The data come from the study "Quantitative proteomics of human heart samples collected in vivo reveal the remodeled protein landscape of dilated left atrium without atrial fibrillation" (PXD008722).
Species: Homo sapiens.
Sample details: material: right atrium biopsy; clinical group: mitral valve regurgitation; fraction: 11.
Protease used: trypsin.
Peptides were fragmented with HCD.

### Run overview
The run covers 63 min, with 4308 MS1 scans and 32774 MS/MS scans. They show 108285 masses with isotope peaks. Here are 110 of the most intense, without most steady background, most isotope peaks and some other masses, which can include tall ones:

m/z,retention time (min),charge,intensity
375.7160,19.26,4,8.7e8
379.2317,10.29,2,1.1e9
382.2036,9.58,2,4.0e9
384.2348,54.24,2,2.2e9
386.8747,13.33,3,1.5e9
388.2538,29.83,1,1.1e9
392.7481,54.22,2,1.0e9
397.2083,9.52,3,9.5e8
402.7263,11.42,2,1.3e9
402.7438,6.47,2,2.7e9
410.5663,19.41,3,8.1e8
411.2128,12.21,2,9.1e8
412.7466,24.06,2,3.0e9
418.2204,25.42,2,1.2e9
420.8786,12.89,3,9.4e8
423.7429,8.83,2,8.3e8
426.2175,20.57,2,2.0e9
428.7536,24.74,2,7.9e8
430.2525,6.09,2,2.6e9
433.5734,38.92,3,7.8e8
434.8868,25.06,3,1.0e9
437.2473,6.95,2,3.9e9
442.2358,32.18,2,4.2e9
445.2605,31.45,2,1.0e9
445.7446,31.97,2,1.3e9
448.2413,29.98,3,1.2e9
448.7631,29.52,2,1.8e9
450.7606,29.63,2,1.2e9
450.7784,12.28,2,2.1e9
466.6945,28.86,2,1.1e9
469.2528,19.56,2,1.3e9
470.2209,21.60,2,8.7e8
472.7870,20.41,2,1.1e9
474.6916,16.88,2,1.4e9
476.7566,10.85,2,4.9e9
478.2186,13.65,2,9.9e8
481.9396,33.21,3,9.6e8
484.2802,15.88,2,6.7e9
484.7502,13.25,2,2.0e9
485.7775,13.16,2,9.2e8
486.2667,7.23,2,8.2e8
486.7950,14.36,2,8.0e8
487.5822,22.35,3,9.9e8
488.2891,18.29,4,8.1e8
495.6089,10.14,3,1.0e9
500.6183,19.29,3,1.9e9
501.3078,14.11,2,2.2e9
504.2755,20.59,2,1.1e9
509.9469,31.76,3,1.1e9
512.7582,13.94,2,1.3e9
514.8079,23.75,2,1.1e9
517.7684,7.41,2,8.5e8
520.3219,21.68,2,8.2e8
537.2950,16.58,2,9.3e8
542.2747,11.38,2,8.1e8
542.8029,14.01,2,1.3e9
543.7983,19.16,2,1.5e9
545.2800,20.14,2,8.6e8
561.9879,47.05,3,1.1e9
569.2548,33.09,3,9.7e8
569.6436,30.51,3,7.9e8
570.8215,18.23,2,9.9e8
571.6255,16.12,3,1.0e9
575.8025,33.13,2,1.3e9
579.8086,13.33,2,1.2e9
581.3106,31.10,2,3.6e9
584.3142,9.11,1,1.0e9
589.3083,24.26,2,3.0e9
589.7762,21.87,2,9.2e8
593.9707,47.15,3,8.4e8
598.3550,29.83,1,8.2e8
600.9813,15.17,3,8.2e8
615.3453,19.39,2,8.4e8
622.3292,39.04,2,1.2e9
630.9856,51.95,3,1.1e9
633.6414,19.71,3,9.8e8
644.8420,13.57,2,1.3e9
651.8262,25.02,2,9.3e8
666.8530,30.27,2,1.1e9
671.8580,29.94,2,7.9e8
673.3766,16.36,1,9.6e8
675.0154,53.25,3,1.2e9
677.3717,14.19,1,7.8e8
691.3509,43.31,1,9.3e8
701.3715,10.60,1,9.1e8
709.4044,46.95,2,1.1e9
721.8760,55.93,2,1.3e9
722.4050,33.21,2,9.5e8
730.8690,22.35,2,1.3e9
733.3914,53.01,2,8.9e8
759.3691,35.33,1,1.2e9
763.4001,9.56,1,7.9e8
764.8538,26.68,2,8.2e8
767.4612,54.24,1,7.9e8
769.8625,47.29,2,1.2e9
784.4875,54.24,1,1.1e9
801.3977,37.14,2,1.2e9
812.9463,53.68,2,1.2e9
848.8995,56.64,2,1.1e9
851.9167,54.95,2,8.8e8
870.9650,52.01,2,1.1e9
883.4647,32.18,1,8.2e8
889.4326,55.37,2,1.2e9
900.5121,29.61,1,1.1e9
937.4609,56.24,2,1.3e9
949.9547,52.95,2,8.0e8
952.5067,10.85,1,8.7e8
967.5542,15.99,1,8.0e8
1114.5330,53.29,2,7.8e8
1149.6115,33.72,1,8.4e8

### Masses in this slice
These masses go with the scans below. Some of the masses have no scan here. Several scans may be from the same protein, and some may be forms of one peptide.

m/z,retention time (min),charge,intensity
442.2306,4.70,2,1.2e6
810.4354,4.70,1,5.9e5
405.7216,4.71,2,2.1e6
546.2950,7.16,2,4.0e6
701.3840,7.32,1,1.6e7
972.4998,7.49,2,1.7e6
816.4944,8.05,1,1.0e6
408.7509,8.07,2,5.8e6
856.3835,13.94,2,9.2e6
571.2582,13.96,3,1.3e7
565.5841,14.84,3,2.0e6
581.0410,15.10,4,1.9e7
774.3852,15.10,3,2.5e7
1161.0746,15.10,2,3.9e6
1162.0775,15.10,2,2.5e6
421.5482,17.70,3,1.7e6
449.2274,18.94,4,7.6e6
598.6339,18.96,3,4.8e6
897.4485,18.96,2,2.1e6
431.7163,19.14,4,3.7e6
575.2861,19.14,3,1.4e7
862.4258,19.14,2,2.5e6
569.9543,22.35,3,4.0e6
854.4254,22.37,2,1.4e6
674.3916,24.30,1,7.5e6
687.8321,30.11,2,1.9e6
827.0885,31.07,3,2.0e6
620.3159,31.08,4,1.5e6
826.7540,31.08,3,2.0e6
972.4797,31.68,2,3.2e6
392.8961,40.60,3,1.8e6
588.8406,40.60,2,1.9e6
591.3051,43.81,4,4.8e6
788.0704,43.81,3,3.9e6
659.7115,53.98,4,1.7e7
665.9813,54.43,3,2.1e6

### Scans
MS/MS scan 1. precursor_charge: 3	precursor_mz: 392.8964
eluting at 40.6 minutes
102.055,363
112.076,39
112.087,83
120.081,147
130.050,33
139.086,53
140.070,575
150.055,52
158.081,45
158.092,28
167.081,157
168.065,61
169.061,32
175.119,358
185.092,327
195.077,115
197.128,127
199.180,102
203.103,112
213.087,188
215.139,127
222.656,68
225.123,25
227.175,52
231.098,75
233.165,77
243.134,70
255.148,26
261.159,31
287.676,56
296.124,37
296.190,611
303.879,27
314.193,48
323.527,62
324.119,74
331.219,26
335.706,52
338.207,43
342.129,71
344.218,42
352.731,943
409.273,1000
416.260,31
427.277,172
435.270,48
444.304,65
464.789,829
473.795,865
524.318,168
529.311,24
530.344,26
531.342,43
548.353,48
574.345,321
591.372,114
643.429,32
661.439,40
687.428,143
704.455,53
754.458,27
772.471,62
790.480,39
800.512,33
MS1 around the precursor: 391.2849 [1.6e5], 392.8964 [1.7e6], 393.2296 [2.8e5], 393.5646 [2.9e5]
Marked peaks: 175.119: y1 +R | 331.219: y2 +R | 444.304: y3 +L | 222.656: y3++ | 591.372: y4 +F | 296.190: y4++ | 704.455: y5 +L | 352.731: y5++ | 409.273: y6++ +L | 473.795: y7++ +E | 524.318: y8++ +T | 231.098: b2 +ET | 158.092: y1-NH3 | 314.193: y2-NH3 | 427.277: y3-NH3 | 574.345: y4-NH3 | 287.676: y4-NH3++ | 687.428: y5-NH3 | 344.218: y5-NH3++ | 800.512: y6-NH3 | 464.789: y7-H2O++ | 213.087: b2-H2O | 342.129: b3-H2O | 102.055: a1 | 203.103: a2 | 199.180: LL-CO internal | 215.139: EL-CO internal | 225.123: EL-H2O internal | 227.175: LL internal | 233.165: LF-CO internal | 243.134: EL internal | 261.159: LF internal | 530.344: LFLR internal | 112.087: imm. R-NH3 | 120.081: imm. F
Rank 1: ETELLFLRR
Estimated probability: 0.99
Close rivals: none found
Source protein: Obscurin-like protein 1 (OBSL1, O75147)

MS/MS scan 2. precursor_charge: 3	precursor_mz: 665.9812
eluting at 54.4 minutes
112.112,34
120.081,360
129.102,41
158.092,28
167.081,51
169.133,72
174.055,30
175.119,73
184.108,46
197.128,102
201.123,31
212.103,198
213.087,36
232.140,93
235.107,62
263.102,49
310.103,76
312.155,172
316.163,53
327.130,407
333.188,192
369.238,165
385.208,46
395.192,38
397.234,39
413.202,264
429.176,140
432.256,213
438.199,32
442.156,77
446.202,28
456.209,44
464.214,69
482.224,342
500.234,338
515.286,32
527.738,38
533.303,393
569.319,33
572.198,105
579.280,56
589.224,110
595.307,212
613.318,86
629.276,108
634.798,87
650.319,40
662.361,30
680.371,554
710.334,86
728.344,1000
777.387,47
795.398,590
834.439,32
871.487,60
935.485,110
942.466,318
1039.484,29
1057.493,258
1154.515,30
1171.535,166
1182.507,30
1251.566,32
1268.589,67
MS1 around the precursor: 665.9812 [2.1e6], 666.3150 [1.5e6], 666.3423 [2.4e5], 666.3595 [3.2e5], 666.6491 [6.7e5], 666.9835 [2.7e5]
Marked peaks: nothing assigned
Rank 1: no peptide assigned

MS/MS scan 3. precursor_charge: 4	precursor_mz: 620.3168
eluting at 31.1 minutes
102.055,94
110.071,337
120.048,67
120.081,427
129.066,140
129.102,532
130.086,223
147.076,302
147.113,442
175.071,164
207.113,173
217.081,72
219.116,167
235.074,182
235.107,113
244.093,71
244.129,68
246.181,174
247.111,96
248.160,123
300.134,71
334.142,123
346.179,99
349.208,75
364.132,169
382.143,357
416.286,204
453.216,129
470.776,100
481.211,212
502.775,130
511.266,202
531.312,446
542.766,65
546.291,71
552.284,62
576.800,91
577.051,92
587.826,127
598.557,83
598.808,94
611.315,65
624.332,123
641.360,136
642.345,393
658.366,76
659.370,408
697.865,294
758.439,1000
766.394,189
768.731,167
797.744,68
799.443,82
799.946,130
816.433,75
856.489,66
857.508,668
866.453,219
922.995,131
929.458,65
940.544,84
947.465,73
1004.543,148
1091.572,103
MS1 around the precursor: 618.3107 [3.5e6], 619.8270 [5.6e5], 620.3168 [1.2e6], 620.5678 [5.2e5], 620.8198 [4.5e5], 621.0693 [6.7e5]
Marked peaks: 147.113: y1 +K | 248.160: y2 +T | 349.208: y3 +T | 624.332: y11++ | 697.865: y12++ +F | 766.394: y13++ +H | 511.266: y13+++ | 866.453: y15++ +TV | 922.995: y16++ +I | 658.366: y17+++ +K | 768.731: y20+++ +SED | 576.800: y20++++ | 797.744: y21+++ +S | 598.557: y21++++ | 175.071: b2 +SS | 947.465: b9 | 542.766: b10++ +H | 129.102: y1-H2O | 130.086: y1-NH3 | 244.093: b3-H2O | 929.458: b9-H2O | 147.076: a2 | 102.055: imm. E | 110.071: imm. H | 120.081: imm. F | 577.051: y20++++ isotope | 598.808: y21++++ isotope
Rank 1: SSSEDKITVHFINRDGETLTTK
Estimated probability: 0.99
Close rivals: none found
Source protein: Adrenodoxin, mitochondrial (FDX1, P10109)

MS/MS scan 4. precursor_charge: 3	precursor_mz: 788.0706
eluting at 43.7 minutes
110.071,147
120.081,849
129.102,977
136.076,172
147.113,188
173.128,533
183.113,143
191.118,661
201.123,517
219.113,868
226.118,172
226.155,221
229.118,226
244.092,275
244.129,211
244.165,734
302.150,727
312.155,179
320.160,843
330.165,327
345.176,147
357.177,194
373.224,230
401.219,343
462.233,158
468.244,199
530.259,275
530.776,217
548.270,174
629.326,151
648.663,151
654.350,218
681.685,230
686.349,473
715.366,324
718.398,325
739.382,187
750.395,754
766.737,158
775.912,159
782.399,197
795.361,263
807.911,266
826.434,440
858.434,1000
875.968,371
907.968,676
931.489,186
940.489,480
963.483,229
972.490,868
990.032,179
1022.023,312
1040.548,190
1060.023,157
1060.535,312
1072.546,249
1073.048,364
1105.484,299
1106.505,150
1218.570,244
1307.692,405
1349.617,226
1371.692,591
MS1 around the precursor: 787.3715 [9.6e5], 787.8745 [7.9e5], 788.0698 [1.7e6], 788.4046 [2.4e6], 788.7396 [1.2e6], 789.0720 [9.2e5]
Marked peaks: 147.113: y1 +K | 244.165: y2 +P | 462.233: y4 +AM[+15.9949] | 1060.535: y9 | 530.776: y9++ | 1371.692: y12 +PVD | 686.349: y12++ | 750.395: y13++ +K | 807.911: y14++ +D | 858.434: y15++ +T | 907.968: y16++ +V | 972.490: y17++ +E | 1022.023: y18++ +V | 681.685: y18+++ | 1072.546: y19++ +T | 715.366: y19+++ | 219.113: b2 +FA | 320.160: b3 +T | 548.270: b5 +VE | 1060.023: b19++ | 129.102: y1-H2O | 226.155: y2-H2O | 1307.692: y12-CH4SO | 654.350: y12-CH4SO++ | 718.398: y13-CH4SO++ | 775.912: y14-CH4SO++ | 826.434: y15-CH4SO++ | 875.968: y16-CH4SO++ | 940.489: y17-CH4SO++ | 963.483: y17-H2O++ | 1040.548: y19-CH4SO++ | 302.150: b3-H2O | 401.219: b4-H2O | 530.259: b5-H2O | 629.326: b6-H2O | 191.118: a2 | 766.737: precursor-CH4SO+++ | 782.399: precursor-NH3+++ | 173.128: TV-CO internal | 183.113: TV-H2O internal | 201.123: TV internal | 229.118: VE internal | 244.129: DK internal | 312.155: PVD internal | 330.165: TVE internal | 345.176: TDK internal | 120.081: imm. F | 1073.048: y19++ isotope
Rank 1: FATVEVTDKPVDEALREAM[+15.9949]PK
Estimated probability: 0.99
Close rivals: none found
Source protein: Heme-binding protein 1 (HEBP1, Q9NRV9)

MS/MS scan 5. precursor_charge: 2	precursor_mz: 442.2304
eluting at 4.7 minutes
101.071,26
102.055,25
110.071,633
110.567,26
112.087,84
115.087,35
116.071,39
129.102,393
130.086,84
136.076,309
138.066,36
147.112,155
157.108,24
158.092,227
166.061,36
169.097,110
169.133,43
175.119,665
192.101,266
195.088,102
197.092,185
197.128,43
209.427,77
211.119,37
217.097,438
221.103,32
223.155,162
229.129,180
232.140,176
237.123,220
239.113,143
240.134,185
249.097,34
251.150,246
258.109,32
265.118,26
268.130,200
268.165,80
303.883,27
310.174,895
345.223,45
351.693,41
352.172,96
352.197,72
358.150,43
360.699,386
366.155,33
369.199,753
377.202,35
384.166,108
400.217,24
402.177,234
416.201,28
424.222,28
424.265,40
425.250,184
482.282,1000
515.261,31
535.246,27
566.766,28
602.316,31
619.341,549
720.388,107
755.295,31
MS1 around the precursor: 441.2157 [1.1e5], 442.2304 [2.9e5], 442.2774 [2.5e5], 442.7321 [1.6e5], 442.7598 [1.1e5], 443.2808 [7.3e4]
Marked peaks: 175.119: y1 +R | 232.140: y2 +G | 369.199: y3 +H | 482.282: y4 +L | 619.341: y5 +H | 310.174: y5++ | 720.388: y6 +T | 360.699: y6++ | 265.118: b2 +YT | 402.177: b3 +H | 515.261: b4 +L | 157.108: y1-H2O | 158.092: y1-NH3 | 352.172: y3-NH3 | 602.316: y5-NH3 | 351.693: y6-H2O++ | 384.166: b3-H2O | 237.123: a2 | 195.088: HG internal | 211.119: TH-CO internal | 221.103: TH-H2O internal | 223.155: HL-CO internal | 239.113: TH internal | 251.150: HL internal | 352.197: THL internal | 110.071: imm. H | 112.087: imm. R-NH3 | 136.076: imm. Y
Rank 1: YTHLHGR
Estimated probability: 0.99
Close rivals: none found
Source protein: Valine--tRNA ligase, mitochondrial (VARS2, Q5ST30)

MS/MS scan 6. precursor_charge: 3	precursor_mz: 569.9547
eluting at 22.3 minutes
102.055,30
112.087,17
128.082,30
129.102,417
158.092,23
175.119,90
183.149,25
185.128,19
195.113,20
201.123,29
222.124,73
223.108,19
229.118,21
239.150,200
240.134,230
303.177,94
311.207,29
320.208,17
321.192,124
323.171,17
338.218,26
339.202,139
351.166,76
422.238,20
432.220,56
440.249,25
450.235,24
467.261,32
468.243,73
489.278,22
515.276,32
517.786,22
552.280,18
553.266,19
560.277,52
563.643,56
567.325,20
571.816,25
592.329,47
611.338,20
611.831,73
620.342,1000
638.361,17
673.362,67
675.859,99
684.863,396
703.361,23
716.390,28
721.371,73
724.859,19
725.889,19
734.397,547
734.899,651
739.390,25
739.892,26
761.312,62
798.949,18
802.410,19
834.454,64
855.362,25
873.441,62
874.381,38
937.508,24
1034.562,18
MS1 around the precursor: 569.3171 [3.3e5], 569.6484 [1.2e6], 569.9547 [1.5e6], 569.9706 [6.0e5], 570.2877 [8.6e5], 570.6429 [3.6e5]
Marked peaks: 592.329: y5 | 721.371: y6 +E | 834.454: y7 +L | 724.859: y13++ | 761.312: b7 | 129.102: y1-H2O | 703.361: y6-H2O | 102.055: imm. E
Rank 1: MKGEAEDILETEKSK
Estimated probability: 0.90
Close rivals: none found
Source protein: Plasminogen receptor (KT) (PLGRKT, Q9HBL7)

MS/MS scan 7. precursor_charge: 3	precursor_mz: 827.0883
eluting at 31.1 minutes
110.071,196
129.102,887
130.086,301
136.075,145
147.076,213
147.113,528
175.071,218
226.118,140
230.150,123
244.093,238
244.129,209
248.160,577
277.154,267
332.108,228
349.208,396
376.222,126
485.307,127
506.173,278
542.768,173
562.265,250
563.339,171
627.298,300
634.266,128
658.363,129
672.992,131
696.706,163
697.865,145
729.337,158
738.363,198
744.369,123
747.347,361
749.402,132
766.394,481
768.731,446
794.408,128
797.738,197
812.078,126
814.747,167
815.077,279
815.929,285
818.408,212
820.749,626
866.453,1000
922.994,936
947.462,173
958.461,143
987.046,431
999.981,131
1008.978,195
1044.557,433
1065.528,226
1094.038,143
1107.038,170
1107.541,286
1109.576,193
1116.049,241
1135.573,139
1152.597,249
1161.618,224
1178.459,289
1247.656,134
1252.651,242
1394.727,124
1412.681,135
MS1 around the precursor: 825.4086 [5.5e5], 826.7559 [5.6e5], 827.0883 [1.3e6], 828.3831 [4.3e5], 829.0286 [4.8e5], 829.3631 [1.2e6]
Marked peaks: 147.113: y1 +K | 248.160: y2 +T | 349.208: y3 +T | 563.339: y5 +TL | 749.402: y7 +GE | 1247.656: y11 | 1394.727: y12 +F | 697.865: y12++ | 766.394: y13++ +H | 815.929: y14++ +V | 866.453: y15++ +T | 922.994: y16++ +I | 987.046: y17++ +K | 1044.557: y18++ +D | 1152.597: y20++ +SE | 768.731: y20+++ | 797.738: y21+++ +S | 175.071: b2 +SS | 506.173: b5 +SED | 634.266: b6 +K | 747.347: b7 +I | 947.462: b9 +TV | 542.768: b10++ +H | 958.461: b17++ | 1008.978: b18++ +T | 1065.528: b19++ +L | 1116.049: b20++ +T | 129.102: y1-H2O | 130.086: y1-NH3 | 230.150: y2-H2O | 244.093: b3-H2O | 729.337: b7-H2O | 999.981: b18-H2O++ | 1107.038: b20-H2O++ | 1107.541: b20-NH3++ | 147.076: a2 | 820.749: precursor-H2O+++ | 244.129: DK internal | 332.108: SED internal | 110.071: imm. H
Rank 1: SSSEDKITVHFINRDGETLTTK with an M+1 precursor
Estimated probability: 0.99
Close rivals: none found
Source protein: Adrenodoxin, mitochondrial (FDX1, P10109)

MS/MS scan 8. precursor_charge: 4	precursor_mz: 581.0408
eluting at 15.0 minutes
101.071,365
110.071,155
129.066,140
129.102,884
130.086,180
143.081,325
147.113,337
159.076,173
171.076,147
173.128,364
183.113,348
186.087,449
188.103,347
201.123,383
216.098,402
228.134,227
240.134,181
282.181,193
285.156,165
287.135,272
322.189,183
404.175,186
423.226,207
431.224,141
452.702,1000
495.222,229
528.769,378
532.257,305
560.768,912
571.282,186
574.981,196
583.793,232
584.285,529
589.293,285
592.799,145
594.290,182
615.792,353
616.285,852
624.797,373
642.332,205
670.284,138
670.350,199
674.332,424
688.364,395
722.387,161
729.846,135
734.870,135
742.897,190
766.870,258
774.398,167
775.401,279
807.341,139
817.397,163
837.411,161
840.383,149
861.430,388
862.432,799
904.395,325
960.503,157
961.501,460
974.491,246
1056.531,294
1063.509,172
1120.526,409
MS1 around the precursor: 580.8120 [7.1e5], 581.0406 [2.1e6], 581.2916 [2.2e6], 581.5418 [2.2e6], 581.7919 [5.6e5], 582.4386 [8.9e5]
Marked peaks: 147.113: y1 +K | 495.222: y4 +NSM[+15.9949] | 594.290: y5 +V | 722.387: y6 +K | 837.411: y7 +D | 1063.509: y9 +PE | 532.257: y9++ | 1120.526: y10 +G | 560.768: y10++ | 624.797: y11++ +Q | 674.332: y12++ +V | 766.870: y14++ +GQ | 817.397: y15++ +T | 216.098: b2 +NT | 431.224: b4 +SK | 589.293: b6 +GT | 688.364: b7 +V | 974.491: b10 +TGQ | 129.102: y1-H2O | 130.086: y1-NH3 | 615.792: y11-H2O++ | 616.285: y11-NH3++ | 642.332: y12-CH4SO++ | 729.846: y13-NH3++ | 734.870: y14-CH4SO++ | 571.282: b6-H2O | 670.350: b7-H2O | 1056.531: b11-NH3 | 528.769: b11-NH3++ | 592.799: b12-NH3++ | 188.103: a2 | 159.076: GT internal | 173.128: TV-CO internal | 183.113: TV-H2O internal | 186.087: GQ internal | 201.123: TV internal | 228.134: QV internal | 285.156: GQV internal | 287.135: TGQ internal | 101.071: imm. Q
Rank 1: NTSKGTVTGQVQGPEDKVNSM[+15.9949]K
Estimated probability: 0.99
Close rivals: none found
Source protein: Acylphosphatase-2 (ACYP2, P14621)

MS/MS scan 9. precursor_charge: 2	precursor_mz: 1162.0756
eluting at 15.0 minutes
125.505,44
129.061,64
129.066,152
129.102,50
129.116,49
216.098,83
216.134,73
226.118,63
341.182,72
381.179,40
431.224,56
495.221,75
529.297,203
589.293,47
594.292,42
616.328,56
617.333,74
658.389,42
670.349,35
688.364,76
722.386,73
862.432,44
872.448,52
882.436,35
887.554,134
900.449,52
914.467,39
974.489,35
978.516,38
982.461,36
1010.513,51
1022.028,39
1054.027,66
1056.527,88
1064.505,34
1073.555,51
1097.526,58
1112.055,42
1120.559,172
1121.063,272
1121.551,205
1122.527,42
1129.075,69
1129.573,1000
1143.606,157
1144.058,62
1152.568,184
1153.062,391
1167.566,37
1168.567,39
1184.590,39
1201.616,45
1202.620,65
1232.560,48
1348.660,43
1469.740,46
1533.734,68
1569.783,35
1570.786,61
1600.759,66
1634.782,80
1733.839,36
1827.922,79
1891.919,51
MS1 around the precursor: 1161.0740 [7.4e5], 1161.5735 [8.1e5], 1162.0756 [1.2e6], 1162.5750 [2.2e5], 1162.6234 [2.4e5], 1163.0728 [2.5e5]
Marked peaks: 381.179: y3 +SM[+15.9949]K | 495.221: y4 +N | 594.292: y5 +V | 722.386: y6 +K | 1348.660: y12 | 1533.734: y14 +GQ | 1634.782: y15 +T | 1733.839: y16 +V | 1891.919: y18 +GT | 1010.513: y19++ +K | 1054.027: y20++ +S | 216.098: b2 +NT | 431.224: b4 +SK | 589.293: b6 +GT | 688.364: b7 +V | 974.489: b10 +TGQ | 1073.555: b11 +V | 1202.620: b12 +Q[+0.9840] | 1600.759: b16 | 1827.922: b18 +KV | 914.467: b18++ | 129.102: y1-H2O | 658.389: y6-CH4SO | 1232.560: y11-NH3 | 1022.028: y20-CH4SO++ | 670.349: b7-H2O | 1056.527: b11-NH3 | 1184.590: b12-H2O | 1129.573: precursor-CH4SO++ | 1152.568: precursor-H2O++ | 1153.062: precursor-NH3++
Rank 1: NTSKGTVTGQVQ[+0.9840]GPEDKVNSM[+15.9949]K with an M+1 precursor
Estimated probability: 0.90
Close rivals: none found
Source protein: Acylphosphatase-2 (ACYP2, P14621)

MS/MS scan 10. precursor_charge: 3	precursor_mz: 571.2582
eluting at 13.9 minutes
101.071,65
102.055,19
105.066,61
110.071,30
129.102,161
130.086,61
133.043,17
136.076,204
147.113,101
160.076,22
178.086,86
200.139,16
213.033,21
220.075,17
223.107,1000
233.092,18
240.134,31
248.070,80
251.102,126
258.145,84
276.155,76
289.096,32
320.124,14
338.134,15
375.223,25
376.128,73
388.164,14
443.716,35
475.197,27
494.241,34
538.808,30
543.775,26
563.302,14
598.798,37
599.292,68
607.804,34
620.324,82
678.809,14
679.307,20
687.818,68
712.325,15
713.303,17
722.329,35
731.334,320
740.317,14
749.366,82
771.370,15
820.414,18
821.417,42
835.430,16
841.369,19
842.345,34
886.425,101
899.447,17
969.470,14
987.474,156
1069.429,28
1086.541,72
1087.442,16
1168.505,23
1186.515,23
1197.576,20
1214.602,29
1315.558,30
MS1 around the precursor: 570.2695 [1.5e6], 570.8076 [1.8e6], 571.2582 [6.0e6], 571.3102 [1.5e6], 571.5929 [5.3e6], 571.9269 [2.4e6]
Marked peaks: 147.113: y1 +K | 276.155: y2 +E | 375.223: y3 +V | 563.302: y5 +ST | 620.324: y6 +G | 749.366: y7 +E | 886.425: y8 +H | 443.716: y8++ | 987.474: y9 +T | 494.241: y9++ | 1086.541: y10 +V | 543.775: y10++ | 1214.602: y11 +Q | 607.804: y11++ | 687.818: y12++ +C[+57.0215] | 731.334: y13++ +S | 251.102: b2 +SY | 338.134: b3 +S | 129.102: y1-H2O | 130.086: y1-NH3 | 258.145: y2-H2O | 969.470: y9-H2O | 1197.576: y11-NH3 | 598.798: y11-H2O++ | 599.292: y11-NH3++ | 678.809: y12-H2O++ | 679.307: y12-NH3++ | 722.329: y13-H2O++ | 233.092: b2-H2O | 320.124: b3-H2O | 223.107: a2 | 220.075: SC[+57.0215]-CO internal | 248.070: SC[+57.0215] internal | 289.096: C[+57.0215]Q internal | 376.128: SC[+57.0215]Q internal | 388.164: C[+57.0215]QV internal | 475.197: SC[+57.0215]QV internal | 101.071: imm. Q | 102.055: imm. E | 110.071: imm. H | 133.043: imm. C(cam) | 136.076: imm. Y
Rank 1: SYSC[+57.0215]QVTHEGSTVEK
Estimated probability: 0.99
Close rivals: none found
Source protein: Immunoglobulin lambda-1 light chain (P0DOX8) (or a close relative)

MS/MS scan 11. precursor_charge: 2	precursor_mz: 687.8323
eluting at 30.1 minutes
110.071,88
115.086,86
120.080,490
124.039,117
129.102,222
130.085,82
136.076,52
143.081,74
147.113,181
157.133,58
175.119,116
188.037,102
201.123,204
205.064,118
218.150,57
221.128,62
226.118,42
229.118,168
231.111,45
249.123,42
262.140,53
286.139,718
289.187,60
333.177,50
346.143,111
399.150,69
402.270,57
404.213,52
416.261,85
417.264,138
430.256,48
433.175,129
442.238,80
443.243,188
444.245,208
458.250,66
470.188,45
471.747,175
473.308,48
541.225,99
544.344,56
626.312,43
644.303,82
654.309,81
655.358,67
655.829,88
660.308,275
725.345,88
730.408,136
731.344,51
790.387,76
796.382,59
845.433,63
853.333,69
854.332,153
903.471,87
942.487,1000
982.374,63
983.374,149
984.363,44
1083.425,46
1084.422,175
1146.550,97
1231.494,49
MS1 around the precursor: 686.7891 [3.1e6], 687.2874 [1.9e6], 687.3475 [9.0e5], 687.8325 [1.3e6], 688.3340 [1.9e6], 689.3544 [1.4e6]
Marked peaks: 147.113: y1 +K | 218.150: y2 +A | 289.187: y3 +A | 402.270: y4 +L | 473.308: y5 +A | 544.344: y6 +A | 730.408: y8 +GE | 845.433: y9 +D | 942.487: y10 +P | 471.747: y10++ | 1146.550: y12 +GM[+15.9949] | 229.118: b2 +DL | 286.139: b3 +G | 433.175: b4 +M[+15.9949] | 129.102: y1-H2O | 130.085: y1-NH3 | 201.123: a2 | 655.829: precursor-CH4SO++ | 115.086: AA-CO internal | 143.081: AA internal | 205.064: GM[+15.9949] internal | 399.150: PDGE internal | 470.188: PDGEA internal | 541.225: PDGEAA internal
Rank 1: DLGM[+15.9949]PDGEAALAAK
Estimated probability: 0.99
Close rivals: none found
Source protein: KN motif and ankyrin repeat domain-containing protein 2 (KANK2, Q63ZY3)

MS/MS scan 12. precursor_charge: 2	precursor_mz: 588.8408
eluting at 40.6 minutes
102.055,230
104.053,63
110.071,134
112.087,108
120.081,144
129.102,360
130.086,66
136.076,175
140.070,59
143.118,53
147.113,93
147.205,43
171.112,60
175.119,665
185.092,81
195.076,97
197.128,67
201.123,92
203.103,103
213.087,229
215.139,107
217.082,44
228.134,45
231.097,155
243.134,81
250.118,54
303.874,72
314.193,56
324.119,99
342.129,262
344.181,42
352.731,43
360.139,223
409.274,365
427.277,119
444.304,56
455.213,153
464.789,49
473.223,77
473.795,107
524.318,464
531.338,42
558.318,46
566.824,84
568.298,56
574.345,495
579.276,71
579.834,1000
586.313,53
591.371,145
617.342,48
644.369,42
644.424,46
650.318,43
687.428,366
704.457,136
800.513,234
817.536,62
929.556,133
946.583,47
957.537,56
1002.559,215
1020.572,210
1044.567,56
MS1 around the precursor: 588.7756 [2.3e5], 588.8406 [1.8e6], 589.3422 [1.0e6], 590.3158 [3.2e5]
The same neutral mass as scan 1, at another charge and at about the same time. Shared peaks include scan 1's y1, y3, y4, y5, y5++, y6++, y7++ and y8++.
Marked peaks: 175.119: y1 +R | 444.304: y3 +LR | 591.371: y4 +F | 704.457: y5 +L | 352.731: y5++ | 817.536: y6 +L | 409.274: y6++ | 946.583: y7 +E | 473.795: y7++ | 524.318: y8++ +T | 231.097: b2 +ET | 360.139: b3 +E | 473.223: b4 +L | 586.313: b5 +L | 1002.559: b8 +FLR | 314.193: y2-NH3 | 427.277: y3-NH3 | 574.345: y4-NH3 | 687.428: y5-NH3 | 800.513: y6-NH3 | 929.556: y7-NH3 | 464.789: y7-H2O++ | 213.087: b2-H2O | 342.129: b3-H2O | 455.213: b4-H2O | 568.298: b5-H2O | 102.055: a1 | 203.103: a2 | 579.834: precursor-H2O++ | 215.139: EL-CO internal | 243.134: EL internal | 344.181: TEL internal | 112.087: imm. R-NH3 | 120.081: imm. F
Rank 1: ETELLFLRR
Estimated probability: 0.99
Close rivals: none found
Source protein: Obscurin-like protein 1 (OBSL1, O75147)

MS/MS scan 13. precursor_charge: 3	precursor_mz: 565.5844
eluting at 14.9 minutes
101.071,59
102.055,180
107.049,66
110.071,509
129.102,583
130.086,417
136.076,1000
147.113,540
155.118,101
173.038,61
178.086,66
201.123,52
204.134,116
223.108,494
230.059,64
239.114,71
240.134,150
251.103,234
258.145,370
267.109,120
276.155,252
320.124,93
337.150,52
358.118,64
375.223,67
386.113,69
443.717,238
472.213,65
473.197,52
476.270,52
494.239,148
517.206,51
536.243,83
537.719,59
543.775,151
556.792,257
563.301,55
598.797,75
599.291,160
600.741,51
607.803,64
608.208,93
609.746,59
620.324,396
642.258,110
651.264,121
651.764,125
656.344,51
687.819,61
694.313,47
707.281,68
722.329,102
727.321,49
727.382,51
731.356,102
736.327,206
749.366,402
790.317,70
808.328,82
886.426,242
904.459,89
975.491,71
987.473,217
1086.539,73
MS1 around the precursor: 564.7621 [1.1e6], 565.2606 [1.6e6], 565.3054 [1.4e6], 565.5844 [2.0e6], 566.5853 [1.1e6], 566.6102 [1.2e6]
Marked peaks: nothing assigned
Rank 1: unknown

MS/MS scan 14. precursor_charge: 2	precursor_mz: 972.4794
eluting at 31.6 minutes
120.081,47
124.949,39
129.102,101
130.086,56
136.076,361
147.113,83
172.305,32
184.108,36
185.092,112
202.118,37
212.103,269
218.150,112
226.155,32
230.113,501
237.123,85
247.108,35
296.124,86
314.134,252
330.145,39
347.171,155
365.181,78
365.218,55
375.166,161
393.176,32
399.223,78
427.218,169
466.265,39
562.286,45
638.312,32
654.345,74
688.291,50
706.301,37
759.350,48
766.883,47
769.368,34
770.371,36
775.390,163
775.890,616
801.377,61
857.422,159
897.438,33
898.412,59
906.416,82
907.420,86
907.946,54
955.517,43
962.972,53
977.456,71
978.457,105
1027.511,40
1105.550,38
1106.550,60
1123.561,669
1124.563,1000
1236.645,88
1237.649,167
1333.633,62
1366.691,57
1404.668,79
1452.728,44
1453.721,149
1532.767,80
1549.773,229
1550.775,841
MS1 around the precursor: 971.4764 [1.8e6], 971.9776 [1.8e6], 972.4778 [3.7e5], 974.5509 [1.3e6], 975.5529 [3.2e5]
Marked peaks: nothing assigned
Rank 1: no peptide assigned
Some peaks fit a peptide that may have been co-isolated: GATYPSEIPKEDSTTFAK/2 at m/z 971.48, with 147.113: y1 | 218.150: y2 | 230.113: b3 | 365.218: y3 | 393.176: b4 | 466.265: y4 | 654.345: y6 | 706.301: b7 | 769.368: y7 | 898.412: y8 | 1123.561: y10 | 1236.645: y11 | 1452.728: y13 | 1549.773: y14

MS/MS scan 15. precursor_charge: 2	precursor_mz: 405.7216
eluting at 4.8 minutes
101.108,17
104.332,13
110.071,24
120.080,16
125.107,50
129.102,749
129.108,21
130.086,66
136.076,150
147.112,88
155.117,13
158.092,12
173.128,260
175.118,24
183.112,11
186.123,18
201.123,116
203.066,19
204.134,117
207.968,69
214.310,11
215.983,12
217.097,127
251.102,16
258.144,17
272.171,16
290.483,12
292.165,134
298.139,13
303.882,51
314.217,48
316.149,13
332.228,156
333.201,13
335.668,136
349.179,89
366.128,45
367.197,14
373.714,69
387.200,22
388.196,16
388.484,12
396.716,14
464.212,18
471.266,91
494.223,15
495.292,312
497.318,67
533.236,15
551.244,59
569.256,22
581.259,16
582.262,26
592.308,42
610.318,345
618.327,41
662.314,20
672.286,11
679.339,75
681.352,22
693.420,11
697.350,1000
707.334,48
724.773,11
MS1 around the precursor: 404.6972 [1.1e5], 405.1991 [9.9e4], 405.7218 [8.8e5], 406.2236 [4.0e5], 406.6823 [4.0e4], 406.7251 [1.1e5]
Marked peaks: 147.112: y1 +K | 204.134: y2 +G | 332.228: y3 +K | 495.292: y4 +Y | 610.318: y5 +D | 697.350: y6 +S | 349.179: y6++ | 201.123: b2 +LS | 316.149: b3 +D | 129.102: y1-H2O | 130.086: y1-NH3 | 186.123: y2-H2O | 314.217: y3-H2O | 592.308: y5-H2O | 679.339: y6-H2O | 183.112: b2-H2O | 298.139: b3-H2O | 173.128: a2 | 396.716: precursor-H2O++ | 203.066: SD internal | 292.165: YK internal | 366.128: SDY internal | 464.212: DYKG internal | 494.223: SDYK internal | 101.108: imm. K | 136.076: imm. Y
Rank 1: LSDYKGK
Estimated probability: 0.99
Close rivals: none found
Source protein: Peroxiredoxin-1 (PRDX1, Q06830) (or a close relative)

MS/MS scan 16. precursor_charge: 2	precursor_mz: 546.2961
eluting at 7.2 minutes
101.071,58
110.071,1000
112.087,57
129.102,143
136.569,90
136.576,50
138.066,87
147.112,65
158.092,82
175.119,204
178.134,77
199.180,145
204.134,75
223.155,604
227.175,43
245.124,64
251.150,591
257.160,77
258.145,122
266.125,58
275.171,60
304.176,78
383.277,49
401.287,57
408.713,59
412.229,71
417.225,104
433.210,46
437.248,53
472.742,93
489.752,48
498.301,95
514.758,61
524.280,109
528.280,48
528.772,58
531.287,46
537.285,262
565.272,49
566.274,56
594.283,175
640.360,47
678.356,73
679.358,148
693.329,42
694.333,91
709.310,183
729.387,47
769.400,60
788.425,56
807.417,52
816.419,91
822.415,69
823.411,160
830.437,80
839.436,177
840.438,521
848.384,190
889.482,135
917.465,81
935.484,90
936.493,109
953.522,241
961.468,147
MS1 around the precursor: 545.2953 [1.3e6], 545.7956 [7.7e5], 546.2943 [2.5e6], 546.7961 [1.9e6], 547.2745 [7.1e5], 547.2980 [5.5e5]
Marked peaks: 175.119: y1 +R | 594.283: y6 | 709.310: y7 +D | 433.210: y8++ +R | 489.752: y9++ +L | 227.175: b2 +IL | 383.277: b3 +R | 498.301: b4 +D | 729.387: b7 +SSG | 830.437: b8 +T | 917.465: b9 +S | 158.092: y1-NH3 | 245.124: y2-NH3 | 848.384: y8-NH3 | 961.468: y9-NH3 | 199.180: a2 | 537.285: precursor-H2O++ | 112.087: imm. R-NH3
Rank 1: ILRDSSGTSR
Estimated probability: 0.99
Close rivals: none found
Source protein: RNA-binding motif, single-stranded-interacting protein 1 (RBMS1, P29558)

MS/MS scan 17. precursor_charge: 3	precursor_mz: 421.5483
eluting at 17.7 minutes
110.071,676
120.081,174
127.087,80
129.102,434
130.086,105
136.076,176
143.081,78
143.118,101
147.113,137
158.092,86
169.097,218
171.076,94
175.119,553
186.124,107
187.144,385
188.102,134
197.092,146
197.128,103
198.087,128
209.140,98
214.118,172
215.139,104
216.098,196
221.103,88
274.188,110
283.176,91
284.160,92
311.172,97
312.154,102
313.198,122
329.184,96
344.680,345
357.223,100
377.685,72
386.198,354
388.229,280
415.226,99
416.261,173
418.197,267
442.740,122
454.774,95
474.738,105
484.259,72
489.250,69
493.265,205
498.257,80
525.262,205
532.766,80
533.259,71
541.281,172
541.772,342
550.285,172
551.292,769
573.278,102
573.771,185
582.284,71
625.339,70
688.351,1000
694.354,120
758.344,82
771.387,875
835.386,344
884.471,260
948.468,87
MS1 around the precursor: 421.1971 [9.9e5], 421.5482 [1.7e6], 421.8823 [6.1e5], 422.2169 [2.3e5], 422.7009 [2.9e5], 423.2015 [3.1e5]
Marked peaks: 175.119: y1 +R | 274.188: y2 +V | 388.229: y3 +N | 551.292: y4 +Y | 688.351: y5 +H | 344.680: y5++ | 835.386: y6 +M[+15.9949] | 418.197: y6++ | 948.468: y7 +L | 474.738: y7++ | 525.262: y8++ +T | 582.284: y9++ +N | 214.118: b2 +VN | 158.092: y1-NH3 | 771.387: y6-CH4SO | 386.198: y6-CH4SO++ | 884.471: y7-CH4SO | 442.740: y7-CH4SO++ | 493.265: y8-CH4SO++ | 550.285: y9-CH4SO++ | 573.278: y9-H2O++ | 573.771: y9-NH3++ | 197.092: b2-NH3 | 186.124: a2 | 187.144: TL-CO internal | 188.102: NT-CO internal | 197.128: TL-H2O internal | 198.087: NT-H2O internal | 215.139: TL internal | 216.098: NT internal | 110.071: imm. H | 136.076: imm. Y
Rank 1: VNTLM[+15.9949]HYNVR
Estimated probability: 0.99
Close rivals: none found
Source protein: Plexin-B2 (PLXNB2, O15031)

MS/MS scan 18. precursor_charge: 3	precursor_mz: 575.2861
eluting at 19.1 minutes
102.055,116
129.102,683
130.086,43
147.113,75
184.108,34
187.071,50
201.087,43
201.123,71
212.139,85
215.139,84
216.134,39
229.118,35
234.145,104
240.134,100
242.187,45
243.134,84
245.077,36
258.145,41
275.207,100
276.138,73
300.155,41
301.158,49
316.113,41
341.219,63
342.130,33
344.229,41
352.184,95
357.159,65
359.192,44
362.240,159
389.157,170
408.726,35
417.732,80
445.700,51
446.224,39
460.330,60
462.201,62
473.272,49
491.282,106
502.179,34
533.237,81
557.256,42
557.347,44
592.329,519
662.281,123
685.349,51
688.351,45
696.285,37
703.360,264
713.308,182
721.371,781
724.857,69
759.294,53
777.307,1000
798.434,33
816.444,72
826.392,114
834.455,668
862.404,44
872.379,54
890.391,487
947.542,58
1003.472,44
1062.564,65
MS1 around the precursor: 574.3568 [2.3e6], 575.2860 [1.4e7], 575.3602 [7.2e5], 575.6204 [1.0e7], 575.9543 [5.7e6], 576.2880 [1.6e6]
Relative to scan 6, the neutral mass is about 15.99 Da heavier. The peaks in common include that scan's y5, y6, y7 and y13++. Moved by the same mass: scan 6's b7 to 777.307.
Marked peaks: 147.113: y1 +K | 234.145: y2 +S | 362.240: y3 +K | 491.282: y4 +E | 592.329: y5 +T | 721.371: y6 +E | 834.455: y7 +L | 417.732: y7++ | 947.542: y8 +I | 1062.564: y9 +D | 724.857: y13++ | 276.138: b2 +M[+15.9949]K | 462.201: b4 +GE | 533.237: b5 +A | 662.281: b6 +E | 777.307: b7 +D | 389.157: b7++ | 890.391: b8 +I | 445.700: b8++ | 1003.472: b9 +L | 129.102: y1-H2O | 130.086: y1-NH3 | 216.134: y2-H2O | 344.229: y3-H2O | 473.272: y4-H2O | 703.360: y6-H2O | 352.184: y6-H2O++ | 816.444: y7-H2O | 408.726: y7-H2O++ | 212.139: b2-CH4SO | 713.308: b7-CH4SO | 759.294: b7-H2O | 826.392: b8-CH4SO | 872.379: b8-H2O | 187.071: GE internal | 201.087: EA internal | 201.123: DI-CO internal | 215.139: LE-CO internal | 229.118: DI internal | 240.134: EK-H2O internal | 243.134: LE internal | 245.077: ED internal | 258.145: EK internal | 316.113: AED internal | 359.192: TEK internal | 446.224: TEKS internal | 102.055: imm. E
Rank 1: M[+15.9949]KGEAEDILETEKSK
Estimated probability: 0.99
Close rivals: none found
Source protein: Plasminogen receptor (KT) (PLGRKT, Q9HBL7)

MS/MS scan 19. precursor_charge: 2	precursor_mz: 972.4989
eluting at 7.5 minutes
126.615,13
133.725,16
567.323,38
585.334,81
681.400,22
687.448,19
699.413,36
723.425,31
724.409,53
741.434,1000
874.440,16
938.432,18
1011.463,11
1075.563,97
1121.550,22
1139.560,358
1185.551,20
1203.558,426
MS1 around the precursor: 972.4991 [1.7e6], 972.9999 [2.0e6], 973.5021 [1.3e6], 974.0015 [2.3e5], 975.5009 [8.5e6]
Marked peaks: nothing assigned
Rank 1: no peptide assigned

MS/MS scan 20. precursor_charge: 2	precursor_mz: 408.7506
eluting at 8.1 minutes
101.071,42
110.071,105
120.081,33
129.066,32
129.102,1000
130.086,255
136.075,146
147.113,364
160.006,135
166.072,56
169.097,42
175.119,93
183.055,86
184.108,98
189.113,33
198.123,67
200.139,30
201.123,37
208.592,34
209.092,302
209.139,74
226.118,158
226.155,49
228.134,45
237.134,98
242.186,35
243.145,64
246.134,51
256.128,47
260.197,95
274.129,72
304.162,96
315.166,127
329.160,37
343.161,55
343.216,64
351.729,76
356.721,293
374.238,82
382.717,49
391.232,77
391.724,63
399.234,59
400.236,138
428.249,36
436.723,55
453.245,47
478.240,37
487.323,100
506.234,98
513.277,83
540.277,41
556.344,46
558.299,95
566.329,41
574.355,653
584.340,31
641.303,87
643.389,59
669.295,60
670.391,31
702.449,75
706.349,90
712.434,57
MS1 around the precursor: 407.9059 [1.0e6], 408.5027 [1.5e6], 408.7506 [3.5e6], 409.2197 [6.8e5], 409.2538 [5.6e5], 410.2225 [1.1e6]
Marked peaks: 147.113: y1 +K | 260.197: y2 +L | 374.238: y3 +N | 487.323: y4 +L | 574.355: y5 +S | 702.449: y6 +K | 351.729: y6++ | 243.145: b2 +NK | 670.391: b6 | 129.102: y1-H2O | 130.086: y1-NH3 | 242.186: y2-H2O | 556.344: y5-H2O | 343.216: y6-NH3++ | 226.118: b2-NH3 | 540.277: b5-NH3 | 400.236: precursor-NH3++ | 315.166: SLN internal | 428.249: SLNL internal
Rank 1: NKSLNLK
Estimated probability: 0.99
Close rivals: none found
Source protein: Spliceosome RNA helicase DDX39B (DDX39B, Q13838)

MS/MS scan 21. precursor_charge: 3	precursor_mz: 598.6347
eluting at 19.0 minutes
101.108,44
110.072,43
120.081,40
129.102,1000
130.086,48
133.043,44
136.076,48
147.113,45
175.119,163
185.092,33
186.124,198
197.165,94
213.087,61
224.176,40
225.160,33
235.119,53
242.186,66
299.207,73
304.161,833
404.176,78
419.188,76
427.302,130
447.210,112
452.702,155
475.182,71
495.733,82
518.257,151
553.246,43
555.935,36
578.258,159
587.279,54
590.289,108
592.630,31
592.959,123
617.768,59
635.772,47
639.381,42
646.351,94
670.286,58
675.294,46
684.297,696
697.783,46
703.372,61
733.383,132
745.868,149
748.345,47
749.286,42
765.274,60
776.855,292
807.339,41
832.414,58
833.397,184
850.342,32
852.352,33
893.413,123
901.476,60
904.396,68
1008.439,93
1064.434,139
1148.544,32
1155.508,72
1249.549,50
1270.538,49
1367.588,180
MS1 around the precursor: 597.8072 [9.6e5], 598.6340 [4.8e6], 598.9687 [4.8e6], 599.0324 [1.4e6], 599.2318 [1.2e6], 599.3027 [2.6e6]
Marked peaks: 175.119: y1 +R | 304.161: y2 +E | 419.188: y3 +D | 518.257: y4 +V | 646.351: y5 +K | 733.383: y6 +S | 893.413: y7 +C[+57.0215] | 447.210: y7++ | 1008.439: y8 +D | 1155.508: y9 +F | 578.258: y9++ | 1270.538: y10 +D | 635.772: y10++ | 1367.588: y11 +P | 684.297: y11++ | 748.345: y12++ +K | 776.855: y13++ +G | 833.397: y14++ +L | 555.935: y14+++ | 242.186: b2 +KL | 299.207: b3 +G | 427.302: b4 +K | 639.381: b6 +PD | 901.476: b8 +FD | 1148.544: b10 +C[+57.0215]S | 745.868: b13++ +KVD | 675.294: y11-H2O++ | 224.176: b2-H2O | 225.160: b2-NH3 | 101.108: a1 | 592.630: precursor-H2O+++ | 592.959: precursor-NH3+++ | 185.092: PD-CO internal | 186.124: GK internal | 213.087: PD internal | 475.182: PDFD internal | 120.081: imm. F | 133.043: imm. C(cam)
Rank 1: KLGKPDFDC[+57.0215]SKVDER
Estimated probability: 0.99
Close rivals: none found
Source protein: FAD-linked sulfhydryl oxidase ALR (GFER, P55789)

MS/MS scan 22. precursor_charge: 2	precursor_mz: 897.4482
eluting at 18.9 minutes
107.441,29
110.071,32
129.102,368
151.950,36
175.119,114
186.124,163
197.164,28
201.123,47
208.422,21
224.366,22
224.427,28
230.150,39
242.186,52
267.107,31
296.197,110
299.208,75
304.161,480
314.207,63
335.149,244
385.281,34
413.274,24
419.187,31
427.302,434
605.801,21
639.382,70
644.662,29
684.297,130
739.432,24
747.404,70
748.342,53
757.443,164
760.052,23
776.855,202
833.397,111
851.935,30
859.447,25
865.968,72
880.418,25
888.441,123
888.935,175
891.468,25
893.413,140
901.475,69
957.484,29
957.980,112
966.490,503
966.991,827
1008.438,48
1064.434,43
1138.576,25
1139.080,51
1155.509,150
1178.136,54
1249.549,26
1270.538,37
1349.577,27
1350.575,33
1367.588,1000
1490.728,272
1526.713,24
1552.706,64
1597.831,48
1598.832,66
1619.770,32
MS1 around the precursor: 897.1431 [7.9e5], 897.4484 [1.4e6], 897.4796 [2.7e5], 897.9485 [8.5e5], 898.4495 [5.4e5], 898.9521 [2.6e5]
Same neutral mass as scan 21, at another charge and at about the same time. The peaks in common include scan 21's y8, y9, y10, y11, y11++, y12++, y13++ and y14++.
Marked peaks: 175.119: y1 +R | 304.161: y2 +E | 419.187: y3 +D | 893.413: y7 | 1008.438: y8 +D | 1155.509: y9 +F | 1270.538: y10 +D | 1367.588: y11 +P | 684.297: y11++ | 748.342: y12++ +K | 1552.706: y13 +G | 776.855: y13++ | 833.397: y14++ +L | 242.186: b2 +KL | 299.208: b3 +G | 427.302: b4 +K | 639.382: b6 +PD | 901.475: b8 +FD | 1490.728: b13 | 1619.770: b14 +E | 1349.577: y11-H2O | 888.441: precursor-H2O++ | 888.935: precursor-NH3++ | 186.124: GK internal | 1350.575: y11-H2O isotope
Rank 1: KLGKPDFDC[+57.0215]SKVDER
Estimated probability: 0.99
Close rivals: none found
Source protein: FAD-linked sulfhydryl oxidase ALR (GFER, P55789)

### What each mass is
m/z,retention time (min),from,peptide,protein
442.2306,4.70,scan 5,YTHLHGR,VARS2
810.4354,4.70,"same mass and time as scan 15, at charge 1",LSDYKGK,PRDX1 (or a close relative)
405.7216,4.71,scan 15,LSDYKGK,PRDX1 (or a close relative)
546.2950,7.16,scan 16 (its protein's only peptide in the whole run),ILRDSSGTSR,RBMS1 (rests on one peptide)
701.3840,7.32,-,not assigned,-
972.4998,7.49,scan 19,not assigned,-
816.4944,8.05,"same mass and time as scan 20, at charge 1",NKSLNLK,DDX39B
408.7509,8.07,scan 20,NKSLNLK,DDX39B
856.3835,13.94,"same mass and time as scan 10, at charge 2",SYSC[+57.0215]QVTHEGSTVEK,Immunoglobulin lambda-1 light chain (P0DOX8) (or a close relative)
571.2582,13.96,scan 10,SYSC[+57.0215]QVTHEGSTVEK,Immunoglobulin lambda-1 light chain (P0DOX8) (or a close relative)
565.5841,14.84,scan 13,not assigned,-
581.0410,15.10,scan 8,NTSKGTVTGQVQGPEDKVNSM[+15.9949]K,ACYP2
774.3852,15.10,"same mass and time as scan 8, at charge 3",NTSKGTVTGQVQGPEDKVNSM[+15.9949]K,ACYP2
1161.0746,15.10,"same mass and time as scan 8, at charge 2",NTSKGTVTGQVQGPEDKVNSM[+15.9949]K,ACYP2
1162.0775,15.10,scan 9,NTSKGTVTGQVQ[+0.9840]GPEDKVNSM[+15.9949]K with an M+1 precursor,ACYP2
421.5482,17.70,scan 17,VNTLM[+15.9949]HYNVR,PLXNB2
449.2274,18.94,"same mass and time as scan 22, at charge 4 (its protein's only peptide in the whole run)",KLGKPDFDC[+57.0215]SKVDER,GFER (rests on one peptide)
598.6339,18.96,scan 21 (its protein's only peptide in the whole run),KLGKPDFDC[+57.0215]SKVDER,GFER (rests on one peptide)
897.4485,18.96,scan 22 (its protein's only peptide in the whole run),KLGKPDFDC[+57.0215]SKVDER,GFER (rests on one peptide)
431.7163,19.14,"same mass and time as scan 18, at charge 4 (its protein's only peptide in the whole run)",M[+15.9949]KGEAEDILETEKSK,PLGRKT (rests on one peptide)
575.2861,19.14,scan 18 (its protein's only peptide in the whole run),M[+15.9949]KGEAEDILETEKSK,PLGRKT (rests on one peptide)
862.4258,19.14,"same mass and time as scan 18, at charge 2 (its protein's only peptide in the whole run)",M[+15.9949]KGEAEDILETEKSK,PLGRKT (rests on one peptide)
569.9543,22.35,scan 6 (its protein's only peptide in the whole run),MKGEAEDILETEKSK,PLGRKT (rests on one peptide)
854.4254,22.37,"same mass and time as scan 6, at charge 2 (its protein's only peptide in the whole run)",MKGEAEDILETEKSK,PLGRKT (rests on one peptide)
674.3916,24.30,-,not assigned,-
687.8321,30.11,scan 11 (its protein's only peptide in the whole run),DLGM[+15.9949]PDGEAALAAK,KANK2 (rests on one peptide)
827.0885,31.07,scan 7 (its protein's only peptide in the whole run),SSSEDKITVHFINRDGETLTTK with an M+1 precursor,FDX1 (rests on one peptide)
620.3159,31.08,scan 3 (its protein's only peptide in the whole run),SSSEDKITVHFINRDGETLTTK,FDX1 (rests on one peptide)
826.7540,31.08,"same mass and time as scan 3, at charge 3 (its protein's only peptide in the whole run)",SSSEDKITVHFINRDGETLTTK,FDX1 (rests on one peptide)
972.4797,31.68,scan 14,not assigned,-
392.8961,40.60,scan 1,ETELLFLRR,OBSL1
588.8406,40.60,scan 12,ETELLFLRR,OBSL1
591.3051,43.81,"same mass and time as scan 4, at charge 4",FATVEVTDKPVDEALREAM[+15.9949]PK,HEBP1
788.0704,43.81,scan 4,FATVEVTDKPVDEALREAM[+15.9949]PK,HEBP1
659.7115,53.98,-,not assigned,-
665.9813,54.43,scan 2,not assigned,-